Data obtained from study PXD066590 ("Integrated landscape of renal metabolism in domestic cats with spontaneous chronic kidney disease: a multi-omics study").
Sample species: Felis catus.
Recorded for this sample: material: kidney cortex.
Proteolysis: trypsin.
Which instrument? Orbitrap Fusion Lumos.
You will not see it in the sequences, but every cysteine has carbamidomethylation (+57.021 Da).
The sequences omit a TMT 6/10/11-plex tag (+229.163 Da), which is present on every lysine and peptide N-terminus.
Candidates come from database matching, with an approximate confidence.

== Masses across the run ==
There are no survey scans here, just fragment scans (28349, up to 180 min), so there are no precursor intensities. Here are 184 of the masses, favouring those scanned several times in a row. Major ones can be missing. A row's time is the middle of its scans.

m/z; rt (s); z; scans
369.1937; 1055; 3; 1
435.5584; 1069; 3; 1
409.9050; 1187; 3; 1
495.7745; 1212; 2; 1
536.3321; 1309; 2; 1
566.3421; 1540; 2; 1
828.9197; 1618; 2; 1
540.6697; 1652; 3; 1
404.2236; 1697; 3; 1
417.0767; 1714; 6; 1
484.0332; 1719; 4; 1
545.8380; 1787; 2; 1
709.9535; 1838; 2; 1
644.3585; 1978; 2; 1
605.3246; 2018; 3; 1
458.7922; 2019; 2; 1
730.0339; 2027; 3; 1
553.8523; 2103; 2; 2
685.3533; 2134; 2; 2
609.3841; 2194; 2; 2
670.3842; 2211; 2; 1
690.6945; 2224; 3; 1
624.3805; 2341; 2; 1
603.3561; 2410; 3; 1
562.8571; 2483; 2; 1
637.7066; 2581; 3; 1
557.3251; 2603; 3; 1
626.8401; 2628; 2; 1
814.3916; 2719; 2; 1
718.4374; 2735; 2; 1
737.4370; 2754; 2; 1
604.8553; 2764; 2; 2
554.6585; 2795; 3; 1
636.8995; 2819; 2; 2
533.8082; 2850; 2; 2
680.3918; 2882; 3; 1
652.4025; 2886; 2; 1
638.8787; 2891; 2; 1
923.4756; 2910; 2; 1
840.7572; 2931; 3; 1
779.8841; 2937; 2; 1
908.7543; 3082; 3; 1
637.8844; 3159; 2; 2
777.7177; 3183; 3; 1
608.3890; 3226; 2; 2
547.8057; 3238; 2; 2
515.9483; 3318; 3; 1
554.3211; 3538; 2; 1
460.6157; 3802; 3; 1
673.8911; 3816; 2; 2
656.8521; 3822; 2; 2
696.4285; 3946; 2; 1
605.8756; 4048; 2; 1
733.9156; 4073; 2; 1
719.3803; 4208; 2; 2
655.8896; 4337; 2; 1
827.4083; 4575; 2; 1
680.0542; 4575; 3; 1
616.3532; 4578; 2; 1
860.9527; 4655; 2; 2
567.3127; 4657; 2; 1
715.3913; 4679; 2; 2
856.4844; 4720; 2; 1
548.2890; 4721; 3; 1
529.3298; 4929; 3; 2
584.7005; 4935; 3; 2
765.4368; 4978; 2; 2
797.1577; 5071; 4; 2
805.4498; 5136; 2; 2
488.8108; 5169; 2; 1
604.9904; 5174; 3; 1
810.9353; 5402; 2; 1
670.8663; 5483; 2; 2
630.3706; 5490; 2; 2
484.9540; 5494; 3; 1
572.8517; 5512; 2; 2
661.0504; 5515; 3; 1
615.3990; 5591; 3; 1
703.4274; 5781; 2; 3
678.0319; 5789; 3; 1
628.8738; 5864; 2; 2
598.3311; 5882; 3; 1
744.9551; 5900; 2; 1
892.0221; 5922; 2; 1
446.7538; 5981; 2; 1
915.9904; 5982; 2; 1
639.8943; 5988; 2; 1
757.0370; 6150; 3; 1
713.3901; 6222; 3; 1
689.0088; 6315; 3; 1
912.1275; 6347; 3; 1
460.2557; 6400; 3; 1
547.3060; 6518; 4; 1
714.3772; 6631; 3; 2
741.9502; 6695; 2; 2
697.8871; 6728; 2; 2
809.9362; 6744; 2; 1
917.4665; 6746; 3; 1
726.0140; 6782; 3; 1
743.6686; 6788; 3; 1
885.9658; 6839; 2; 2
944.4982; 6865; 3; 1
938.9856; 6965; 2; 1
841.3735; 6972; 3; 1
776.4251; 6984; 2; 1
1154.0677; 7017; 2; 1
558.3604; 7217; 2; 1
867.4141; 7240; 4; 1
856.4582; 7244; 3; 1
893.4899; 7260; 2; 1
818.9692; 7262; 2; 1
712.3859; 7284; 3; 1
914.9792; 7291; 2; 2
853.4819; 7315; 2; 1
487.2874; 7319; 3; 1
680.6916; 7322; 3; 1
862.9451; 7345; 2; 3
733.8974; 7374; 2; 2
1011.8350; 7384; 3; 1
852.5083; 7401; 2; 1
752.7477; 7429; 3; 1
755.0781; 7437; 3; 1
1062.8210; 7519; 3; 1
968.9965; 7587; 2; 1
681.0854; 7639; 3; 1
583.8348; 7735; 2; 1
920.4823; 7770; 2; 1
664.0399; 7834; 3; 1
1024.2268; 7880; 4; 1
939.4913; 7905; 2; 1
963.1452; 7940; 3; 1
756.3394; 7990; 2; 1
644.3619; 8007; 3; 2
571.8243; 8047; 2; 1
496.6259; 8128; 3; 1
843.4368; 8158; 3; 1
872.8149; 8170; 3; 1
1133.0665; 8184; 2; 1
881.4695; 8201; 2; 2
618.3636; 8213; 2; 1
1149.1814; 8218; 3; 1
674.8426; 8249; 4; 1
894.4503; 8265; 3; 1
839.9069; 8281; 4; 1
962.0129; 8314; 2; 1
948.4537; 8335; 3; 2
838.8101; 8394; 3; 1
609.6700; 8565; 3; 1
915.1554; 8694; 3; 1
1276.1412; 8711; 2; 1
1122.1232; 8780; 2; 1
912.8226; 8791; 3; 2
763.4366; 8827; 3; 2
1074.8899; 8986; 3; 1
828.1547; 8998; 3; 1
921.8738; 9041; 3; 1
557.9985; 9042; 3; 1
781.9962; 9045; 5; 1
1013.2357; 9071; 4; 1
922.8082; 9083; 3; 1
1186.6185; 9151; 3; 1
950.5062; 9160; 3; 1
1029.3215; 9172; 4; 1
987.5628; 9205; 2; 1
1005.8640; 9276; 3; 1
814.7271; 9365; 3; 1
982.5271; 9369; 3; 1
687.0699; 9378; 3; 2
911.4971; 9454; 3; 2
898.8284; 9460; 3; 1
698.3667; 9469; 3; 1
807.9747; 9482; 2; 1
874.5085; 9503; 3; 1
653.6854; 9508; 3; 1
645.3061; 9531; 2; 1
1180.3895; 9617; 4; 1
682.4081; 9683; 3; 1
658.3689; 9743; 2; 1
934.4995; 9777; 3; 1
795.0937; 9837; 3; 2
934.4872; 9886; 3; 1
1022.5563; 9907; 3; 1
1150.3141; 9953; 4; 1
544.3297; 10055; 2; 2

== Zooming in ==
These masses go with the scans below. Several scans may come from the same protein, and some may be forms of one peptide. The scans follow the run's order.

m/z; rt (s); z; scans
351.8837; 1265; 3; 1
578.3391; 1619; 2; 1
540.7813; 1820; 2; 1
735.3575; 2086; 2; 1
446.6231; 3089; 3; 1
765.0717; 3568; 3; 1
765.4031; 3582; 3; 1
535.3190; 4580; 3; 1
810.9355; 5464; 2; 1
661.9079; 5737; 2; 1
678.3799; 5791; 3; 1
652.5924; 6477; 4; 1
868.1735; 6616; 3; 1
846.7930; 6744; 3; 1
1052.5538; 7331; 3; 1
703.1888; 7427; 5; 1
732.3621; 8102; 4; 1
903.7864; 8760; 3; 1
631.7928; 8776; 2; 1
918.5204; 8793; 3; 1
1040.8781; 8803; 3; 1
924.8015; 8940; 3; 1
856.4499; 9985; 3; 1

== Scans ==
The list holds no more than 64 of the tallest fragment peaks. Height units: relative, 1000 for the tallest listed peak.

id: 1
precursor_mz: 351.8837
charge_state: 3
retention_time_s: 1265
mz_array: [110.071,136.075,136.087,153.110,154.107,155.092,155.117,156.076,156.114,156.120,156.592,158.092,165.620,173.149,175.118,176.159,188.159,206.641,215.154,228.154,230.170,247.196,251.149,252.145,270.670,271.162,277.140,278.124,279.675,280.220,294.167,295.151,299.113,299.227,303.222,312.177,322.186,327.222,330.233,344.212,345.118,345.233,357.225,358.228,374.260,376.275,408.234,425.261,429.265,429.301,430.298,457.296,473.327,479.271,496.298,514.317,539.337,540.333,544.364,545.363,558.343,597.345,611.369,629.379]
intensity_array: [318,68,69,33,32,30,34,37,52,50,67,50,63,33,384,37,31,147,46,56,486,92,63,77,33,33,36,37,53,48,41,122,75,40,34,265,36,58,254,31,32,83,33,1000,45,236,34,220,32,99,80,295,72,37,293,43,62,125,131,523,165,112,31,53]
Hits: {"QVTALHR": "98%"}
Explained peaks:
| m/z | ion |
|---|---|
| 358.23 | b1 |
| 230.17 | intact tag |
| 175.12 | y1 |
| 110.07 | Imm-H |
| 457.30 | b2 |
| 496.30 | y4 |
| 312.18 | y2 |
| 330.23 | a1 |
| 425.26 | y3 |
| 558.34 | b3 |
| 540.33 | b3-H2O |
| 295.15 | y2-NH3 |
| 597.35 | y5 |
| 429.30 | a2 |
| 156.59 | y2^2 |
| 251.15 | internal LH |
| 629.38 | b4 |
| 158.09 | y1-NH3 |
| 294.17 | y2-H2O |
| 479.27 | y4-NH3 |
| 322.19 | internal ALH |
| 408.23 | y3-NH3 |
| 611.37 | b4-H2O |

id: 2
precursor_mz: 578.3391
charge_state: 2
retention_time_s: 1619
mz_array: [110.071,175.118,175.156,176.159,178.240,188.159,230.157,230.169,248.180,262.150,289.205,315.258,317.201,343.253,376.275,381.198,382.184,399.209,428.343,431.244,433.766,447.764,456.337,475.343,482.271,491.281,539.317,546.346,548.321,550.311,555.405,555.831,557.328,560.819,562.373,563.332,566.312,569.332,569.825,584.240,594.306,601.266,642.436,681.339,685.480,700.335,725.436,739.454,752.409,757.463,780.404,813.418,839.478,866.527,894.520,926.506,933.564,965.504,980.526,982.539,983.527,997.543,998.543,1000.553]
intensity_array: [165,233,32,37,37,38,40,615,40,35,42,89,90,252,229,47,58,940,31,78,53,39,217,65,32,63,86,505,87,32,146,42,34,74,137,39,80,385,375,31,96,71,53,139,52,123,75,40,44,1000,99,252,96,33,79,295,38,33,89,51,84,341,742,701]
Hits: {"LLVSDHSR": "99%"}
Explained peaks:
| m/z | ion |
|---|---|
| 757.46 | b5 |
| 399.21 | y3 |
| 230.17 | intact tag |
| 569.33 | precursor-H2O^2 |
| 569.83 | precursor-NH3^2 |
| 813.42 | y7 |
| 343.25 | b1 |
| 175.12 | y1 |
| 456.34 | b2 |
| 110.07 | Imm-H |
| 555.41 | b3 |
| 700.34 | y6 |
| 315.26 | a1 |
| 894.52 | b6 |
| 601.27 | y5 |
| 491.28 | b7^2 |
| 382.18 | y3-NH3 |
| 642.44 | b4 |
| 381.20 | y3-H2O |
| 739.45 | b5-H2O |
| 447.76 | b6^2 |
| 262.15 | y2 |
| 866.53 | a6 |
| 482.27 | b7-H2O^2 |
| 428.34 | a2 |
| 584.24 | y5-NH3 |

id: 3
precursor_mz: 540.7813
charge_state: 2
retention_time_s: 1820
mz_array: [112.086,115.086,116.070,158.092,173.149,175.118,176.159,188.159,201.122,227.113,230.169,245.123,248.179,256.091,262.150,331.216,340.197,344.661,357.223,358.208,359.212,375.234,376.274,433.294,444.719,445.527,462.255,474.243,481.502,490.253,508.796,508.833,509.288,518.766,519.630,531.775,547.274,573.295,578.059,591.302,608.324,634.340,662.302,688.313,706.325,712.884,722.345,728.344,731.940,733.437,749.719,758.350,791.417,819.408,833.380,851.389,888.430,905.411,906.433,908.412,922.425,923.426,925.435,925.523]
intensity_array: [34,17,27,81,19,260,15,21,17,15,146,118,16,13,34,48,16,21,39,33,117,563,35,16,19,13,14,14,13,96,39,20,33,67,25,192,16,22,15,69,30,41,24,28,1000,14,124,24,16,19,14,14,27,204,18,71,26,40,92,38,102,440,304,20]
Hits: {"EMTDLSR": "99%"}
Explained peaks:
| m/z | ion |
|---|---|
| 706.33 | b4 |
| 375.23 | y3 |
| 175.12 | y1 |
| 819.41 | b5 |
| 531.78 | precursor-H2O^2 |
| 230.17 | intact tag |
| 722.35 | y6 |
| 245.12 | y2-NH3 |
| 359.21 | b1 |
| 490.25 | b2 |
| 906.43 | b6 |
| 158.09 | y1-NH3 |
| 591.30 | b3 |
| 331.22 | a1 |
| 357.22 | y3-H2O |
| 112.09 | Imm-R-NH3 |
| 262.15 | y2 |
| 358.21 | y3-NH3 |
| 688.31 | b4-H2O |
| 791.42 | a5 |
| 888.43 | b6-H2O |
| 201.12 | internal LS |
| 462.26 | a2 |

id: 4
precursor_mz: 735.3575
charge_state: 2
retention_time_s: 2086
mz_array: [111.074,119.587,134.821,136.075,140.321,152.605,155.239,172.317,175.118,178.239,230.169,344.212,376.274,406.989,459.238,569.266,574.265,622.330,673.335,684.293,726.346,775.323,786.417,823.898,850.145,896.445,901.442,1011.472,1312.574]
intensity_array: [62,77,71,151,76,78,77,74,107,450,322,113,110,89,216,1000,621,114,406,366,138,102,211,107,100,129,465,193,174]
Hits: {"NDDVIN(+0.98)SSGYR": "99%"}
Explained peaks:
| m/z | ion |
|---|---|
| 569.27 | y5 |
| 574.27 | b3 |
| 901.44 | b6 |
| 673.34 | b4 |
| 684.29 | y6 |
| 230.17 | intact tag |
| 459.24 | b2 |
| 786.42 | b5 |
| 1011.47 | y9 |
| 136.08 | Imm-Y |
| 726.35 | precursor-H2O^2 |
| 896.45 | y8 |
| 344.21 | b1 |
| 175.12 | y1 |

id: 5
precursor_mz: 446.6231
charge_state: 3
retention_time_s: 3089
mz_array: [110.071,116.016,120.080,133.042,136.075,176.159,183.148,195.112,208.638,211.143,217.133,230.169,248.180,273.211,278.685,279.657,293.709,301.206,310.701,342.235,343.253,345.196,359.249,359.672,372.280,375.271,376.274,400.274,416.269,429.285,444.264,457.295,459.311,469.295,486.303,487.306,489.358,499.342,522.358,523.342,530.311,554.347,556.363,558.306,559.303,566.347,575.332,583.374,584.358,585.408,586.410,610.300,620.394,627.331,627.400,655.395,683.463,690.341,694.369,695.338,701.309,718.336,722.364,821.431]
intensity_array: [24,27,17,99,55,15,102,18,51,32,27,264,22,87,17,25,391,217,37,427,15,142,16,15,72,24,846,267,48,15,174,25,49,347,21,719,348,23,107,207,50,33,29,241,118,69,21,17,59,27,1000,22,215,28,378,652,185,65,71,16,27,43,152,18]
Hits: {"AVSPAPPIK": "99%"}
Explained peaks:
| m/z | ion |
|---|---|
| 586.41 | y3 |
| 376.27 | y1 |
| 487.31 | b3 |
| 655.40 | b5 |
| 342.24 | y4^2 |
| 293.71 | y3^2 |
| 627.40 | a5 |
| 489.36 | y2 |
| 469.30 | b3-H2O |
| 400.27 | b2 |
| 230.17 | intact tag |
| 301.21 | b1 |
| 683.46 | y4 |
| 183.15 | internal PI-CO |
| 273.21 | a1 |
| 372.28 | a2 |
| 566.35 | b4-H2O |
| 584.36 | b4 |
| 459.31 | a3 |
| 211.14 | internal PI |
| 556.36 | a4 |
| 195.11 | internal PP |
| 359.25 | y1-NH3 |

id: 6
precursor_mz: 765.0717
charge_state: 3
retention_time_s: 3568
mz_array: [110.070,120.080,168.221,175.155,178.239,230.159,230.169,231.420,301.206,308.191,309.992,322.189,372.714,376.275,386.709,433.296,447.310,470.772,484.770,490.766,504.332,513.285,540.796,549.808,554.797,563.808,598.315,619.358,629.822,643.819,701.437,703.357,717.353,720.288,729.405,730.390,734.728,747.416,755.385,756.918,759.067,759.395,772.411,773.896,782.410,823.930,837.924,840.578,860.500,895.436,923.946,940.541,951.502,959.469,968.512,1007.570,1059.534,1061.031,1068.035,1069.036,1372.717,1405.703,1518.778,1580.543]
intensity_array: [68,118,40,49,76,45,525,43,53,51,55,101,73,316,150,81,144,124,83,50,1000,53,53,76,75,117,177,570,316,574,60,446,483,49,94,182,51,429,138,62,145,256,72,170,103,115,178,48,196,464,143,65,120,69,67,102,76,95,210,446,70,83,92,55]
Hits: {"QEREPVGTCFLQDGAK": "99%"}
Explained peaks:
| m/z | ion |
|---|---|
| 504.33 | y3 |
| 643.82 | b9^2 |
| 619.36 | y4 |
| 230.17 | intact tag |
| 717.35 | b10^2 |
| 895.44 | b13^2 |
| 747.42 | y5 |
| 376.28 | y1 |
| 759.40 | precursor-NH3^3 |
| 860.50 | y6 |
| 730.39 | y5-NH3 |
| 837.92 | b12^2 |
| 773.90 | b11^2 |
| 386.71 | b4^2 |
| 759.07 | precursor-H2O^3 |
| 447.31 | y2 |
| 923.95 | b14^2 |
| 755.39 | b4-NH3 |
| 951.50 | b6-NH3 |
| 120.08 | Imm-F |
| 563.81 | b8^2 |
| 1007.57 | y7 |
| 322.19 | b3^2 |
| 729.41 | y5-H2O |
| 484.77 | b6^2 |
| 554.80 | b8-H2O^2 |
| 772.41 | b4 |
| 959.47 | b15^2 |
| 513.29 | b7^2 |

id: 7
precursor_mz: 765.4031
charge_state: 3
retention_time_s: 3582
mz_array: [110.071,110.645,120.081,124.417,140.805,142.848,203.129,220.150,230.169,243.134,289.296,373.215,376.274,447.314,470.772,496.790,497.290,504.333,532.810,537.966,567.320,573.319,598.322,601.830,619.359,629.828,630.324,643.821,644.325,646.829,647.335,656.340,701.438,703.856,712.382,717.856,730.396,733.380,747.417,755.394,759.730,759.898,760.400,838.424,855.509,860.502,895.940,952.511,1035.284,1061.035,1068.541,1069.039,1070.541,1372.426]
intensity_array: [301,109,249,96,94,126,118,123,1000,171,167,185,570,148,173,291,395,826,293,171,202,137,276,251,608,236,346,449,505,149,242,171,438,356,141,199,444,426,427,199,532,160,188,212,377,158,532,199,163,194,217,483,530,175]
Hits: {"QEREPVGTCFLQDGAK as its M+1 isotope": "40%", "Q(+0.98)EREPVGTCFLQDGAK": "30%"}
Either deamidation, or the instrument picked a heavier isotope.
Explained peaks for the leading candidate:
| m/z | ion |
|---|---|
| 230.17 | intact tag |
| 504.33 | y3 |
| 619.36 | y4 |
| 376.27 | y1 |
| 644.33 | b9^2 isotope |
| 643.82 | b9^2 |
| 730.40 | y5-NH3 |
| 747.42 | y5 |
| 120.08 | Imm-F |
| 755.39 | b4-NH3 |
| 860.50 | y6 |
| 447.31 | y2 |

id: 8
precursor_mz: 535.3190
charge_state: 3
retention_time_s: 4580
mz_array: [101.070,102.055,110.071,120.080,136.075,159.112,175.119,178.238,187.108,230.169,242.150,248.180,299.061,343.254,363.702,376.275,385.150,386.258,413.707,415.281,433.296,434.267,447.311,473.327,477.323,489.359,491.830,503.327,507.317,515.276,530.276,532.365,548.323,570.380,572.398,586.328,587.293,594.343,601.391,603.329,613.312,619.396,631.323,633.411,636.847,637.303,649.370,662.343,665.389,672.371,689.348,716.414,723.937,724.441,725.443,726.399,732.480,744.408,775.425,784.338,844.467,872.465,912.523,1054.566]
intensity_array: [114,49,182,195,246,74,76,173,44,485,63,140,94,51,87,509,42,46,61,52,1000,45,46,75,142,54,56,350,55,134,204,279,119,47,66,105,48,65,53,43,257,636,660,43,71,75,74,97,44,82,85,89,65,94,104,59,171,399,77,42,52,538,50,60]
Hits: {"NGETLQISVGK": "99%"}
Explained peaks:
| m/z | ion |
|---|---|
| 433.30 | y2 |
| 631.32 | b4 |
| 619.40 | y4 |
| 872.47 | b6 |
| 376.28 | y1 |
| 230.17 | intact tag |
| 744.41 | b5 |
| 532.37 | y3 |
| 613.31 | b4-H2O |
| 530.28 | b3 |
| 732.48 | y5 |
| 101.07 | Imm-Q |
| 716.41 | a5 |
| 159.11 | internal SV-CO |
| 242.15 | internal LQ |
| 1054.57 | b8-H2O |
| 726.40 | b5-H2O |
| 601.39 | y4-H2O |
| 844.47 | a6 |
| 102.06 | Imm-E |
| 187.11 | internal SV |
| 603.33 | a4 |

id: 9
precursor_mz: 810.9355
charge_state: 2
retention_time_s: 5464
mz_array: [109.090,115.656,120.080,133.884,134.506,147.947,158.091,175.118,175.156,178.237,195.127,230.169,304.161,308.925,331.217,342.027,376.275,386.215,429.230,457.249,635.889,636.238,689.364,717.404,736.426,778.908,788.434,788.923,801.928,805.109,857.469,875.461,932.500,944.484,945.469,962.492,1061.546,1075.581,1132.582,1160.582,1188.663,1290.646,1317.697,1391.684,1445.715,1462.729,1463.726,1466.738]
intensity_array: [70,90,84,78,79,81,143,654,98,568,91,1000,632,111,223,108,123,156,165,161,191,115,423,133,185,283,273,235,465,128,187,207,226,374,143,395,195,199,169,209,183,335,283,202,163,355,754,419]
Hits: {"TGTAEVSSILEER": "99%"}
Explained peaks:
| m/z | ion |
|---|---|
| 230.17 | intact tag |
| 175.12 | y1 |
| 304.16 | y2 |
| 801.93 | precursor-H2O^2 |
| 689.36 | b5 |
| 962.49 | b8 |
| 944.48 | b8-H2O |
| 1290.65 | y12 |
| 1317.70 | b11 |
| 788.43 | b6 |
| 932.50 | y8 |
| 331.22 | b1 |
| 875.46 | b7 |
| 1075.58 | b9 |
| 1061.55 | y9 |
| 1188.66 | b10 |
| 1132.58 | y10 |
| 158.09 | y1-NH3 |

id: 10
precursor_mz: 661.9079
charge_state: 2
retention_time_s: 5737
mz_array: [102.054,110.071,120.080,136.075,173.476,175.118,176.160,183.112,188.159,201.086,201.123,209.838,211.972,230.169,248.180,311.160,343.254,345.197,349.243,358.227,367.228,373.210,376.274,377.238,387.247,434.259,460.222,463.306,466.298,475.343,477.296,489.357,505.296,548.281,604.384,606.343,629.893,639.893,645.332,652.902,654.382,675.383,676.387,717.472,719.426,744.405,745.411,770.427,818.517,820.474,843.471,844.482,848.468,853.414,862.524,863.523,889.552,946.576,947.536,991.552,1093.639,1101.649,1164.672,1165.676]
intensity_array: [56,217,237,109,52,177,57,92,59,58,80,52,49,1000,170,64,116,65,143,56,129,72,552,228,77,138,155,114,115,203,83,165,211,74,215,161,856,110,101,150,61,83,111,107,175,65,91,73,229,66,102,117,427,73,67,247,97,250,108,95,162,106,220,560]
Hits: {"FGATLEVK": "99%"}
Explained peaks:
| m/z | ion |
|---|---|
| 230.17 | intact tag |
| 376.27 | y1 |
| 848.47 | b6 |
| 946.58 | y7 |
| 120.08 | Imm-F |
| 818.52 | y5 |
| 377.24 | b1 |
| 604.38 | y3 |
| 505.30 | b3 |
| 475.34 | y2 |
| 719.43 | b5 |
| 606.34 | b4 |
| 652.90 | precursor-H2O^2 |
| 349.24 | a1 |
| 434.26 | b2 |
| 947.54 | b7 |
| 717.47 | y4 |
| 889.55 | y6 |
| 477.30 | a3 |
| 820.47 | a6 |
| 102.05 | Imm-E |

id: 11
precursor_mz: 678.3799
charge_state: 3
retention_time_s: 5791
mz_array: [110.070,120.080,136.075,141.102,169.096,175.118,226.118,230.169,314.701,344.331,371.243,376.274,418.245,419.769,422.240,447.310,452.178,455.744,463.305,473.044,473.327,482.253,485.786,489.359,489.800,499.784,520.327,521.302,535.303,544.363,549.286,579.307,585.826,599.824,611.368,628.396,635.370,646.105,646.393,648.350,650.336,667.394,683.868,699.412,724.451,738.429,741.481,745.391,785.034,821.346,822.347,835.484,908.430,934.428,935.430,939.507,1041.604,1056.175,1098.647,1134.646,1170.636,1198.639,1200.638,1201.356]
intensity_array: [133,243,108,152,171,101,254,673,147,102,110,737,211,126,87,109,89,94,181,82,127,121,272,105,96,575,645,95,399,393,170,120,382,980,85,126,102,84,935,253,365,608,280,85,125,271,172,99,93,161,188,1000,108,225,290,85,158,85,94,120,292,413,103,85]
Hits: {"RIELPCAEPAFGSK": "99%"}
Explained peaks:
| m/z | ion |
|---|---|
| 835.48 | y6 |
| 599.82 | b8^2 |
| 376.27 | y1 |
| 230.17 | intact tag |
| 520.33 | y3 |
| 667.39 | y4 |
| 499.78 | b6^2 |
| 1198.64 | b8 |
| 535.30 | b7^2 |
| 683.87 | b10^2 |
| 738.43 | y5 |
| 648.35 | b9^2 |
| 120.08 | Imm-F |
| 418.25 | y6^2 |
| 463.31 | y2 |
| 741.48 | b4 |
| 169.10 | internal PA |
| 141.10 | internal PA-CO |
| 314.70 | b3^2 |
| 628.40 | b3 |
| 419.77 | b5^2 |
| 724.45 | b4-NH3 |
| 371.24 | b4^2 |
| 611.37 | b3-NH3 |

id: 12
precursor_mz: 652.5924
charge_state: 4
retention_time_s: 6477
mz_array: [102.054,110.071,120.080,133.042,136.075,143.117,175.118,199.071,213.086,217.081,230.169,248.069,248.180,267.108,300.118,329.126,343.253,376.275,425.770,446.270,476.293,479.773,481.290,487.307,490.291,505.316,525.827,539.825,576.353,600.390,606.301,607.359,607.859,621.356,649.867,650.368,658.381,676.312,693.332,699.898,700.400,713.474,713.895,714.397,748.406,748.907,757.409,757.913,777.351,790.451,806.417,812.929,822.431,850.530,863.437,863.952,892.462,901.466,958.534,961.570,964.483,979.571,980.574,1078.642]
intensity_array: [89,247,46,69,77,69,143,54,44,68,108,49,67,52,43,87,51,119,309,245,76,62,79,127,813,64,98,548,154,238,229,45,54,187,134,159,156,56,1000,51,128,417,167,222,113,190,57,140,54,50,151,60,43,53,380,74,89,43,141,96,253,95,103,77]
Hits: {"TGVLLHEVYGQSETGISCGTLR as its M+1 isotope": "99%"}
Explained peaks:
| m/z | ion |
|---|---|
| 693.33 | y6 |
| 490.29 | b7^2 |
| 539.83 | b8^2 |
| 713.47 | b5 |
| 863.44 | y8 |
| 425.77 | b6^2 |
| 964.48 | y9 |
| 110.07 | Imm-H |
| 446.27 | y4 |
| 600.39 | b4 |
| 606.30 | y5 |
| 714.40 | b11^2 isotope |
| 748.91 | b12-H2O^2 isotope |
| 621.36 | b9^2 |
| 713.90 | b11^2 |
| 650.37 | b10^2 isotope |
| 806.42 | y7 |
| 175.12 | y1 |
| 757.91 | b12^2 isotope |
| 649.87 | b10^2 |
| 487.31 | b3 |
| 748.41 | b12-H2O^2 |
| 230.17 | intact tag |
| 980.57 | b7 isotope |
| 961.57 | b7-H2O |
| 979.57 | b7 |
| 892.46 | b15-NH3^2 |
| 102.05 | Imm-E |
| 481.29 | b7-H2O^2 |
| 1078.64 | b8 |
| 136.08 | Imm-Y |
| 133.04 | Imm-C(cam) |
| 217.08 | internal SE |
| 812.93 | b13-H2O^2 |
| 757.41 | b12^2 |
| 676.31 | y6-NH3 |
| 199.07 | internal SE-H2O |
| 850.53 | b6 |
| 267.11 | internal HE |
| 248.07 | internal SC |

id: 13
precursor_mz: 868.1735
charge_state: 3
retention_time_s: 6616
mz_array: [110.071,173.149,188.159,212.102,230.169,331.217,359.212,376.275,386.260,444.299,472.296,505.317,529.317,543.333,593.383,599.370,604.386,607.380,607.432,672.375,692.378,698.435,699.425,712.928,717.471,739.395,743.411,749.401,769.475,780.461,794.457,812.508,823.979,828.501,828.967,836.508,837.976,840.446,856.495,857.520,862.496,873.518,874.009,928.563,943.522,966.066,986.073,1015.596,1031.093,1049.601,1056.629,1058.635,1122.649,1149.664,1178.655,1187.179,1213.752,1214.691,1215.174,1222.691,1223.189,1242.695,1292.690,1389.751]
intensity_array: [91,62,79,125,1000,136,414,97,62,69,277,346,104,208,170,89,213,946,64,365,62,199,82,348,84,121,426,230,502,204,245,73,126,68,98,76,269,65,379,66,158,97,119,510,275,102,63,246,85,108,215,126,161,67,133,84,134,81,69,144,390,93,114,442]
Hits: {"ELAEAIKPNYSPNIVKE": "99%"}
Explained peaks:
| m/z | ion |
|---|---|
| 230.17 | intact tag |
| 607.38 | b7^2 |
| 928.56 | y6 |
| 1389.75 | y10 |
| 743.41 | b5 |
| 359.21 | b1 |
| 856.50 | b6 |
| 672.38 | b4 |
| 712.93 | b9^2 |
| 505.32 | y2 |
| 472.30 | b2 |
| 943.52 | b13^2 |
| 837.98 | b11^2 |
| 1015.60 | y7 |
| 794.46 | b10^2 |
| 604.39 | y3 |
| 543.33 | b3 |
| 1122.65 | y16^2 |
| 862.50 | precursor-NH3^3 |
| 331.22 | a1 |
| 1213.75 | b7 |
| 1178.66 | y8 |
| 212.10 | internal PN |
| 874.01 | y11^2 |
| 1049.60 | b15^2 |
| 966.07 | y13^2 |
| 828.97 | b11-H2O^2 |
| 717.47 | y4 |
| 444.30 | a2 |
| 828.50 | a6 |

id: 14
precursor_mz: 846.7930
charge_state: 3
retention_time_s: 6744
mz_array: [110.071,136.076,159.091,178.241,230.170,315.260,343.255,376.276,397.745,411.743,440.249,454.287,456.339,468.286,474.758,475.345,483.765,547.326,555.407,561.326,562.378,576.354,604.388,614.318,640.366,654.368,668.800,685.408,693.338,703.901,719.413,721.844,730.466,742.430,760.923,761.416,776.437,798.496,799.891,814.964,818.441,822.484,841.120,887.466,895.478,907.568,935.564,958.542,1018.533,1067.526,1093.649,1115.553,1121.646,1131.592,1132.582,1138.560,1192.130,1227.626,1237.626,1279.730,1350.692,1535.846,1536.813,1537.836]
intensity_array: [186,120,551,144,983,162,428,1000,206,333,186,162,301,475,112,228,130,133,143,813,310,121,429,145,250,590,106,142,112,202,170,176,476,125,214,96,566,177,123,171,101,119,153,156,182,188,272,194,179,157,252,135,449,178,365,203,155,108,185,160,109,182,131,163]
Hits: {"RGPNPALWWVNNQGDEVK": "99%"}
Explained peaks:
| m/z | ion |
|---|---|
| 376.28 | y1 |
| 230.17 | intact tag |
| 561.33 | b8^2 |
| 654.37 | b9^2 |
| 776.44 | y5 |
| 159.09 | Imm-W |
| 468.29 | b7^2 |
| 1121.65 | b8 |
| 604.39 | y3 |
| 1132.58 | y8 |
| 411.74 | b6^2 |
| 935.56 | b7 |
| 1093.65 | a8 |
| 475.35 | y2 |
| 760.92 | b11^2 |
| 703.90 | b10^2 |
| 907.57 | a7 |
| 1018.53 | y7 |
| 719.41 | y4 |
| 887.47 | y6-NH3 |
| 841.12 | precursor-NH3^3 |
| 1115.55 | y8-NH3 |
| 822.48 | b6 |

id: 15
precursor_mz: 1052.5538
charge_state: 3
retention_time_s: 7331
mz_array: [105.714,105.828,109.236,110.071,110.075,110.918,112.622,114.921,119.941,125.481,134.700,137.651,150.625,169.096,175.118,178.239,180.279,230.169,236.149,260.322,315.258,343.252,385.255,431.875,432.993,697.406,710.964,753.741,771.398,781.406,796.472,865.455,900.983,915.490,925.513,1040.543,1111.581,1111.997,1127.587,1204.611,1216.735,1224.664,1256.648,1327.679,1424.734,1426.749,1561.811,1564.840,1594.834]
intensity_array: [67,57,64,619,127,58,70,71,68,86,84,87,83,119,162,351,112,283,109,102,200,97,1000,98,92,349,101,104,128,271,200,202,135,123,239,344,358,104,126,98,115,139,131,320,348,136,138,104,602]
Hits: {"IGPAEVEN(+0.98)ALAEHPAVAESAVVSSPDPIR": "99%"}
Explained peaks:
| m/z | ion |
|---|---|
| 385.26 | y3 |
| 110.07 | Imm-H |
| 1594.83 | y16 |
| 1111.58 | b9 |
| 697.41 | b5 |
| 1424.73 | b12 |
| 1040.54 | b8 |
| 1327.68 | y13 |
| 230.17 | intact tag |
| 781.41 | b13^2 |
| 925.51 | b7 |
| 865.46 | b15^2 |
| 315.26 | a1 |
| 796.47 | b6 |
| 175.12 | y1 |
| 1224.66 | b10 |
| 1561.81 | b13 |
| 1426.75 | y14 |
| 1256.65 | y12 |
| 771.40 | y7 |
| 169.10 | internal PA |
| 343.25 | b1 |

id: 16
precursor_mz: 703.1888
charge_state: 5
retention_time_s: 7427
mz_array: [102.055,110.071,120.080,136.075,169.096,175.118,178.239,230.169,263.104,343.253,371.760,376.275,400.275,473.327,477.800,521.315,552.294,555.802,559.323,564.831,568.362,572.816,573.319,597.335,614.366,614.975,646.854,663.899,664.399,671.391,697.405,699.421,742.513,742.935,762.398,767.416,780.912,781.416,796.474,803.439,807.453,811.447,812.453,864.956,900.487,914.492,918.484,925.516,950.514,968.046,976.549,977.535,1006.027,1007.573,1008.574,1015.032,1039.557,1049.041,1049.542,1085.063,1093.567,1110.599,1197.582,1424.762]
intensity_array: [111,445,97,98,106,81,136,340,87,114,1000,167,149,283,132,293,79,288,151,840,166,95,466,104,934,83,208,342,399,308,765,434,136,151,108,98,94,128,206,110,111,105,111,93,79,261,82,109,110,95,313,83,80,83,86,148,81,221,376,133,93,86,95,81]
Relative to scan 15, the neutral mass is about 356.27 Da heavier. Recurring here: that scan's b1, b5, b6 and b7.
Hits: {"IGPAEVENALAEHPAVAESAVVSSPDPIRK": "99%"}
Explained peaks:
| m/z | ion |
|---|---|
| 371.76 | y4^2 |
| 614.37 | y9^2 |
| 564.83 | y8^2 |
| 697.41 | b5 |
| 110.07 | Imm-H |
| 699.42 | y11^2 |
| 664.40 | y10^2 isotope |
| 1049.54 | b19-NH3^2 |
| 663.90 | y10^2 |
| 230.17 | intact tag |
| 976.55 | y17^2 |
| 521.32 | y7^2 |
| 914.49 | b16^2 |
| 1049.04 | b19-H2O^2 |
| 796.47 | b6 |
| 376.28 | y1 |
| 568.36 | b4 |
| 742.94 | y12^2 |
| 400.28 | b2 |
| 742.51 | y4 |
| 477.80 | y6^2 |
| 781.42 | b13^2 isotope |
| 343.25 | b1 |
| 102.06 | Imm-E |
| 807.45 | y13^2 |
| 925.52 | b7 |
| 169.10 | internal PA |
| 968.05 | y17-NH3^2 |
| 780.91 | b13^2 |
| 1093.57 | b20^2 |
| 864.96 | b15^2 |
| 1110.60 | b9 |
| 1039.56 | b8 |
| 1006.03 | b18-NH3^2 |

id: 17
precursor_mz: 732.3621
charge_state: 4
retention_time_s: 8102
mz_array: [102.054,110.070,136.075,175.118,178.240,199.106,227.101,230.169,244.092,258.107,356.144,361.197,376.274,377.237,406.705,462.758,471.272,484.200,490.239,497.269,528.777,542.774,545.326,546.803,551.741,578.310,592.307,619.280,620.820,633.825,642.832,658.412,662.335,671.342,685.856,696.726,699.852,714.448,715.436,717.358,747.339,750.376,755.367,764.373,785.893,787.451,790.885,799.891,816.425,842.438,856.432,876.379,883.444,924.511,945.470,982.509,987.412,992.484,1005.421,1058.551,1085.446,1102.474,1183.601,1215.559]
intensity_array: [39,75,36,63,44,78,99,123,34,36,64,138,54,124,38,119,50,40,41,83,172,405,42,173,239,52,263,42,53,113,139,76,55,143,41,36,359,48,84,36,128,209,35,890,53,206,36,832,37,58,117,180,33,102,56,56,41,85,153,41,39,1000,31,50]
Hits: {"FPALEHCVTGGEALLPEEQEEWR": "99%"}
Explained peaks:
| m/z | ion |
|---|---|
| 1102.47 | y8 |
| 764.37 | b12^2 |
| 799.89 | b13^2 |
| 542.77 | b7^2 |
| 699.85 | b11^2 |
| 592.31 | b8^2 |
| 551.74 | y8^2 |
| 787.45 | b5 |
| 876.38 | y6 |
| 1005.42 | y7 |
| 671.34 | b10^2 |
| 642.83 | b9^2 |
| 361.20 | y2 |
| 747.34 | y5 |
| 377.24 | b1 |
| 230.17 | intact tag |
| 462.76 | b6^2 |
| 856.43 | b14^2 |
| 633.83 | b9-H2O^2 |
| 924.51 | b6 |
| 227.10 | internal PE |
| 199.11 | internal PE-CO |
| 658.41 | b4 |
| 110.07 | Imm-H |
| 356.14 | internal PEE |
| 175.12 | y1 |
| 662.34 | b10-H2O^2 |
| 1215.56 | y9 |
| 545.33 | b3 |
| 619.28 | y4 |
| 987.41 | y7-H2O |
| 490.24 | y3 |
| 484.20 | internal PEEQ |
| 1085.45 | y8-NH3 |
| 102.05 | Imm-E |
| 790.89 | b13-H2O^2 |
| 258.11 | internal EQ |
| 755.37 | b12-H2O^2 |
| 244.09 | internal GGE |
| 1183.60 | b8 |

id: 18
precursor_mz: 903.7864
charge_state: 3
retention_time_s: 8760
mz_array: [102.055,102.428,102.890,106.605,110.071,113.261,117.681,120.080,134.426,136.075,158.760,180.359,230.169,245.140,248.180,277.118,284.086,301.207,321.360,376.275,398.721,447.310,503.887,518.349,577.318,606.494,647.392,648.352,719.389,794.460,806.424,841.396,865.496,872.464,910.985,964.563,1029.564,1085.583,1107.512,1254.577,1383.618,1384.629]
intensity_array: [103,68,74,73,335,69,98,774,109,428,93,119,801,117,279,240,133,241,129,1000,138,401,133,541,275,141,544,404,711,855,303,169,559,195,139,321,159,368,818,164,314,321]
Hits: {"AFEAASEGDFELQGYAFEAAK": "99%"}
Explained peaks:
| m/z | ion |
|---|---|
| 376.28 | y1 |
| 794.46 | y5 |
| 1107.51 | b9 |
| 230.17 | intact tag |
| 120.08 | Imm-F |
| 719.39 | b5 |
| 865.50 | y6 |
| 647.39 | y4 |
| 518.35 | y3 |
| 136.08 | Imm-Y |
| 648.35 | b4 |
| 447.31 | y2 |
| 1085.58 | y8 |
| 1384.63 | b11 isotope |
| 1383.62 | b11 |
| 806.42 | b6 |
| 577.32 | b3 |
| 301.21 | b1 |
| 277.12 | internal FE |
| 1254.58 | b10 |
| 102.06 | Imm-E |

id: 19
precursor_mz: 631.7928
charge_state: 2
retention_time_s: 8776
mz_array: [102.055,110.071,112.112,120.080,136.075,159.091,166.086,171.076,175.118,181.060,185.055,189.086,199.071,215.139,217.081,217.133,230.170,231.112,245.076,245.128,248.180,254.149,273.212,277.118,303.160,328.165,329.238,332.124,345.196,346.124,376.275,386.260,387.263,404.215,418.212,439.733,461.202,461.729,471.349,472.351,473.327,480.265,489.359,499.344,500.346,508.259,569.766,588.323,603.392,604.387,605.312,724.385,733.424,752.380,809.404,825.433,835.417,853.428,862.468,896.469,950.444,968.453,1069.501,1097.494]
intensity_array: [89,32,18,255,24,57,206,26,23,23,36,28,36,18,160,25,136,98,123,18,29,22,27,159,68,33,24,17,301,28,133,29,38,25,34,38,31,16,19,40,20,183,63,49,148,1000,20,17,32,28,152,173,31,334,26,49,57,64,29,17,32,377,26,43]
Hits: {"DYPFTDEF": "99%"}
Explained peaks:
| m/z | ion |
|---|---|
| 508.26 | b2 |
| 968.45 | b6 |
| 752.38 | b4 |
| 345.20 | b1 |
| 120.08 | Imm-F |
| 166.09 | y1 |
| 480.27 | a2 |
| 724.39 | a4 |
| 217.08 | internal TD |
| 277.12 | y2-H2O |
| 605.31 | b3 |
| 230.17 | intact tag |
| 245.08 | internal DE |
| 102.06 | Imm-E |
| 853.43 | b5 |
| 835.42 | b5-H2O |
| 825.43 | a5 |
| 1097.49 | b7 |
| 199.07 | internal TD-H2O |
| 950.44 | b6-H2O |
| 461.20 | internal PFTD |
| 346.12 | internal TDE |
| 189.09 | internal TD-CO |
| 1069.50 | a7 |
| 217.13 | internal PF-CO |
| 136.08 | Imm-Y |
| 245.13 | internal PF |

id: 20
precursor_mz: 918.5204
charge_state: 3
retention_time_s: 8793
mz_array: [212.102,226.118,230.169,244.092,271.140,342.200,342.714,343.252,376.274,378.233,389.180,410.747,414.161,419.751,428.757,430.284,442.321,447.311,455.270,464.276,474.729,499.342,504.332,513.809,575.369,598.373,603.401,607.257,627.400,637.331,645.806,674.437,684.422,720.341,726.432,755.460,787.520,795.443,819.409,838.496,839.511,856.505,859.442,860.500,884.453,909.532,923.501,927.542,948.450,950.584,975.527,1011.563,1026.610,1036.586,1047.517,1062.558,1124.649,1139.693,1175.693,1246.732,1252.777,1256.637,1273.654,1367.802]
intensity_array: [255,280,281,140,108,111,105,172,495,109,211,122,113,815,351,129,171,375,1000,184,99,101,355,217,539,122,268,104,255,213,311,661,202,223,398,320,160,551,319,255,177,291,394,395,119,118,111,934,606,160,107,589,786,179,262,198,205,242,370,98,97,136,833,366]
Hits: {"LVGQGATAVLLDLPNSDGEVQAK": "99%"}
Explained peaks:
| m/z | ion |
|---|---|
| 927.54 | b8 |
| 1273.65 | y10 |
| 1026.61 | b9 |
| 674.44 | y4 |
| 575.37 | y3 |
| 376.27 | y1 |
| 860.50 | y6 |
| 447.31 | y2 |
| 1367.80 | b12 |
| 755.46 | b6 |
| 856.51 | b7 |
| 230.17 | intact tag |
| 838.50 | b7-H2O |
| 212.10 | internal PN |
| 627.40 | b4 |
| 1139.69 | b10 |
| 637.33 | y10^2 |
| 684.42 | b5 |
| 1062.56 | y8 |
| 343.25 | b1 |
| 442.32 | b2 |
| 1256.64 | y10-NH3 |
| 430.28 | y2-NH3 |
| 909.53 | b8-H2O |
| 414.16 | internal PNSD |
| 342.20 | internal LLD |
| 975.53 | y7 |
| 499.34 | b3 |
| 1252.78 | b11 |
Likely interfering peptide: DM(+15.99)DLVEVNEAFAPQYLAVQK, 3+, precursor 918.82. Ions: y2 504.33, y3 603.40, b3 607.26, b4 720.34, y5 787.52, b5 819.41, b6 948.45, y6 950.58, b7 1047.52, y8 1175.69, y9 1246.73

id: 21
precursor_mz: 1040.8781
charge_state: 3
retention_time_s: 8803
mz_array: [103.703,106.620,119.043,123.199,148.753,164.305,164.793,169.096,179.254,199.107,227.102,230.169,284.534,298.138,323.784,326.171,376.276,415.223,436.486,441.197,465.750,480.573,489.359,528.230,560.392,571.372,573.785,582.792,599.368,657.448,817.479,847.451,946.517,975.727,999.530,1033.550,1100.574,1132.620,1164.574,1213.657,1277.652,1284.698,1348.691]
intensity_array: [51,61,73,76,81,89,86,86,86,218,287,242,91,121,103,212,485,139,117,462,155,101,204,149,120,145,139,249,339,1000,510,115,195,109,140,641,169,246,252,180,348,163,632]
Hits: {"AQGIM(+15.99)TTDTLAPEVDSLVSECPALK": "99%"}
Explained peaks:
| m/z | ion |
|---|---|
| 657.45 | y4 |
| 1033.55 | y7 |
| 1348.69 | b11 |
| 817.48 | y5 |
| 376.28 | y1 |
| 441.20 | internal PEVD |
| 1277.65 | b10 |
| 599.37 | b4 |
| 227.10 | internal PE |
| 1164.57 | b9 |
| 1132.62 | y8 |
| 230.17 | intact tag |
| 199.11 | internal PE-CO |
| 326.17 | internal PEV |
| 489.36 | y2 |
| 946.52 | y6 |
| 1213.66 | b10-CH4SO |
| 1100.57 | b9-CH4SO |
| 1284.70 | b11-CH4SO |
| 528.23 | internal PEVDS |
| 571.37 | a4 |
| 999.53 | b8-CH4SO |
| 298.14 | internal APE |
| 560.39 | y3 |
| 847.45 | b6 |
| 169.10 | internal AP |

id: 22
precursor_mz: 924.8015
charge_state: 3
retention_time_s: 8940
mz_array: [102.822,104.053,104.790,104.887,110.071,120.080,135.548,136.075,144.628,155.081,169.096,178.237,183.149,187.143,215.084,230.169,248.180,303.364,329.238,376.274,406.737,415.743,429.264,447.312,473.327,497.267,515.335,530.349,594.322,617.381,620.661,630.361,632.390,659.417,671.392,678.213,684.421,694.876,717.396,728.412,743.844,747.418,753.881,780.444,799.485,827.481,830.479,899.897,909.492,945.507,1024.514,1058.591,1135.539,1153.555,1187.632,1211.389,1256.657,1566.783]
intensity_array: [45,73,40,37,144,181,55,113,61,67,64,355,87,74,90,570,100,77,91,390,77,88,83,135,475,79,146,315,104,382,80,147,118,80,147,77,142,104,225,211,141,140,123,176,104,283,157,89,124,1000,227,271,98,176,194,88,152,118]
Hits: {"SVVDSLDIESMTIEDEYSGPK": "99%"}
Explained peaks:
| m/z | ion |
|---|---|
| 945.51 | b7 |
| 230.17 | intact tag |
| 473.33 | y2 |
| 376.27 | y1 |
| 617.38 | y4 |
| 530.35 | y3 |
| 1058.59 | b8 |
| 1024.51 | y7 |
| 717.40 | b5 |
| 1187.63 | b9 |
| 1153.56 | y8 |
| 780.44 | y5 |
| 830.48 | b6 |
| 1256.66 | b10-H2O |
| 630.36 | b4 |
| 515.34 | b3 |
| 909.49 | y6 |
| 136.08 | Imm-Y |
| 1135.54 | y8-H2O |
| 104.05 | Imm-M |
| 155.08 | internal GP |

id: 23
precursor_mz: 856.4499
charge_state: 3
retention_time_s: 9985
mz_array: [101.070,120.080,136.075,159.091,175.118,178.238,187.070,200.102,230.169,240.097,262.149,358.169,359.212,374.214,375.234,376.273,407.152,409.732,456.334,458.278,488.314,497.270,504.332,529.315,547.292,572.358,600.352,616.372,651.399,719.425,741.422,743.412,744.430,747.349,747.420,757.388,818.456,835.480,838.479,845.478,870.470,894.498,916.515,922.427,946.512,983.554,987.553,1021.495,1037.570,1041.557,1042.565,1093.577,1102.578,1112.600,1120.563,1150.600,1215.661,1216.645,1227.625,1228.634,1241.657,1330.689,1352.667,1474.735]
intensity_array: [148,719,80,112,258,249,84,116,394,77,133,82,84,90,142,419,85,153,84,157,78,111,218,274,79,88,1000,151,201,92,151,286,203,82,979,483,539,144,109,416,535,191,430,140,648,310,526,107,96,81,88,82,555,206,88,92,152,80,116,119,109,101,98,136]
Hits: {"EVAAFAQFGSDLDAATQQLLSR": "99%"}
Explained peaks:
| m/z | ion |
|---|---|
| 600.35 | b4 |
| 747.42 | b5 |
| 120.08 | Imm-F |
| 946.51 | b7 |
| 1102.58 | y10 |
| 818.46 | b6 |
| 987.55 | y9 |
| 916.52 | y8 |
| 845.48 | y7 |
| 230.17 | intact tag |
| 529.32 | b3 |
| 175.12 | y1 |
| 744.43 | y6 |
| 458.28 | b2 |
| 1215.66 | y11 |
| 616.37 | y5 |
| 101.07 | Imm-Q |
| 375.23 | y3 |
| 1474.74 | y14 |
| 262.15 | y2 |
| 200.10 | internal AQ |
| 1330.69 | y12 |
| 1352.67 | b11 |
| 1150.60 | b9 |
| 719.43 | a5 |
| 572.36 | a4 |
| 407.15 | internal FGSD |
| 187.07 | internal DA |
| 359.21 | b1 |
| 358.17 | internal TQQ |
| 1093.58 | b8 |
| 488.31 | y4 |

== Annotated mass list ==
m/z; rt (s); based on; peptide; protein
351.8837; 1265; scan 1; QVTALHR; UPB1
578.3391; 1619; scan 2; LLVSDHSR; ACSM1
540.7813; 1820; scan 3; EMTDLSR; ACSM1
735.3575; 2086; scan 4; NDDVIN(+0.98)SSGYR; ACSM1
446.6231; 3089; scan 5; AVSPAPPIK; NADH dehydrogenase [ubiquinone] 1 alpha subcomplex subunit 7 (A0ABI8ASG2)
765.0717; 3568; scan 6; QEREPVGTCFLQDGAK; ITGAV
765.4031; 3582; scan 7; QEREPVGTCFLQDGAK as its M+1 isotope (only a guess); ITGAV, if the peptide is right
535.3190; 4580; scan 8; NGETLQISVGK; TMX4
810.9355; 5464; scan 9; TGTAEVSSILEER; ATP5F1A
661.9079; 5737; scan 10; FGATLEVK; SEC23B
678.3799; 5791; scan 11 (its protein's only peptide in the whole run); RIELPCAEPAFGSK; DHX32 (rests on one peptide)
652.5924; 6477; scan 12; TGVLLHEVYGQSETGISCGTLR as its M+1 isotope; ACSM1
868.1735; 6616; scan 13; ELAEAIKPNYSPNIVKE; UPB1
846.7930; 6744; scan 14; RGPNPALWWVNNQGDEVK; ACSM1
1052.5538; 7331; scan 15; IGPAEVEN(+0.98)ALAEHPAVAESAVVSSPDPIR; ACSM1
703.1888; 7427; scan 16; IGPAEVENALAEHPAVAESAVVSSPDPIRK; ACSM1
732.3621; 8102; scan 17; FPALEHCVTGGEALLPEEQEEWR; ACSM1
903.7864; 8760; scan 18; AFEAASEGDFELQGYAFEAAK; UPB1
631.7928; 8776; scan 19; DYPFTDEF; AKR1B1
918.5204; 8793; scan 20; LVGQGATAVLLDLPNSDGEVQAK; HSD17B10
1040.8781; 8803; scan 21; AQGIM(+15.99)TTDTLAPEVDSLVSECPALK; ACSM1
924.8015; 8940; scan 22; SVVDSLDIESMTIEDEYSGPK; PPP5C
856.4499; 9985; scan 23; EVAAFAQFGSDLDAATQQLLSR; ATP5F1A

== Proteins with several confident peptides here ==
- Scans 1, 13 and 18: 3 peptides of CN hydrolase domain-containing protein (UPB1, A0ABI8A9B9). These scans cover residues 43-63, 92-98 and 368-384 of its 384 residues.
- Scans 2, 3, 4, 12, 14, 15, 16, 17 and 21: 9 peptides of medium-chain acyl-CoA ligase (ACSM1, A0ABI7Z394). These scans cover residues 68-85, 90-96, 159-183, 186-193, 334-356, 359-380 and 468-508 of its 577 residues.
- Scans 9 and 23: 2 peptides of ATP synthase subunit alpha (ATP5F1A, A0ABI7YD11). These scans cover residues 46-58 and 442-463 of its 553 residues.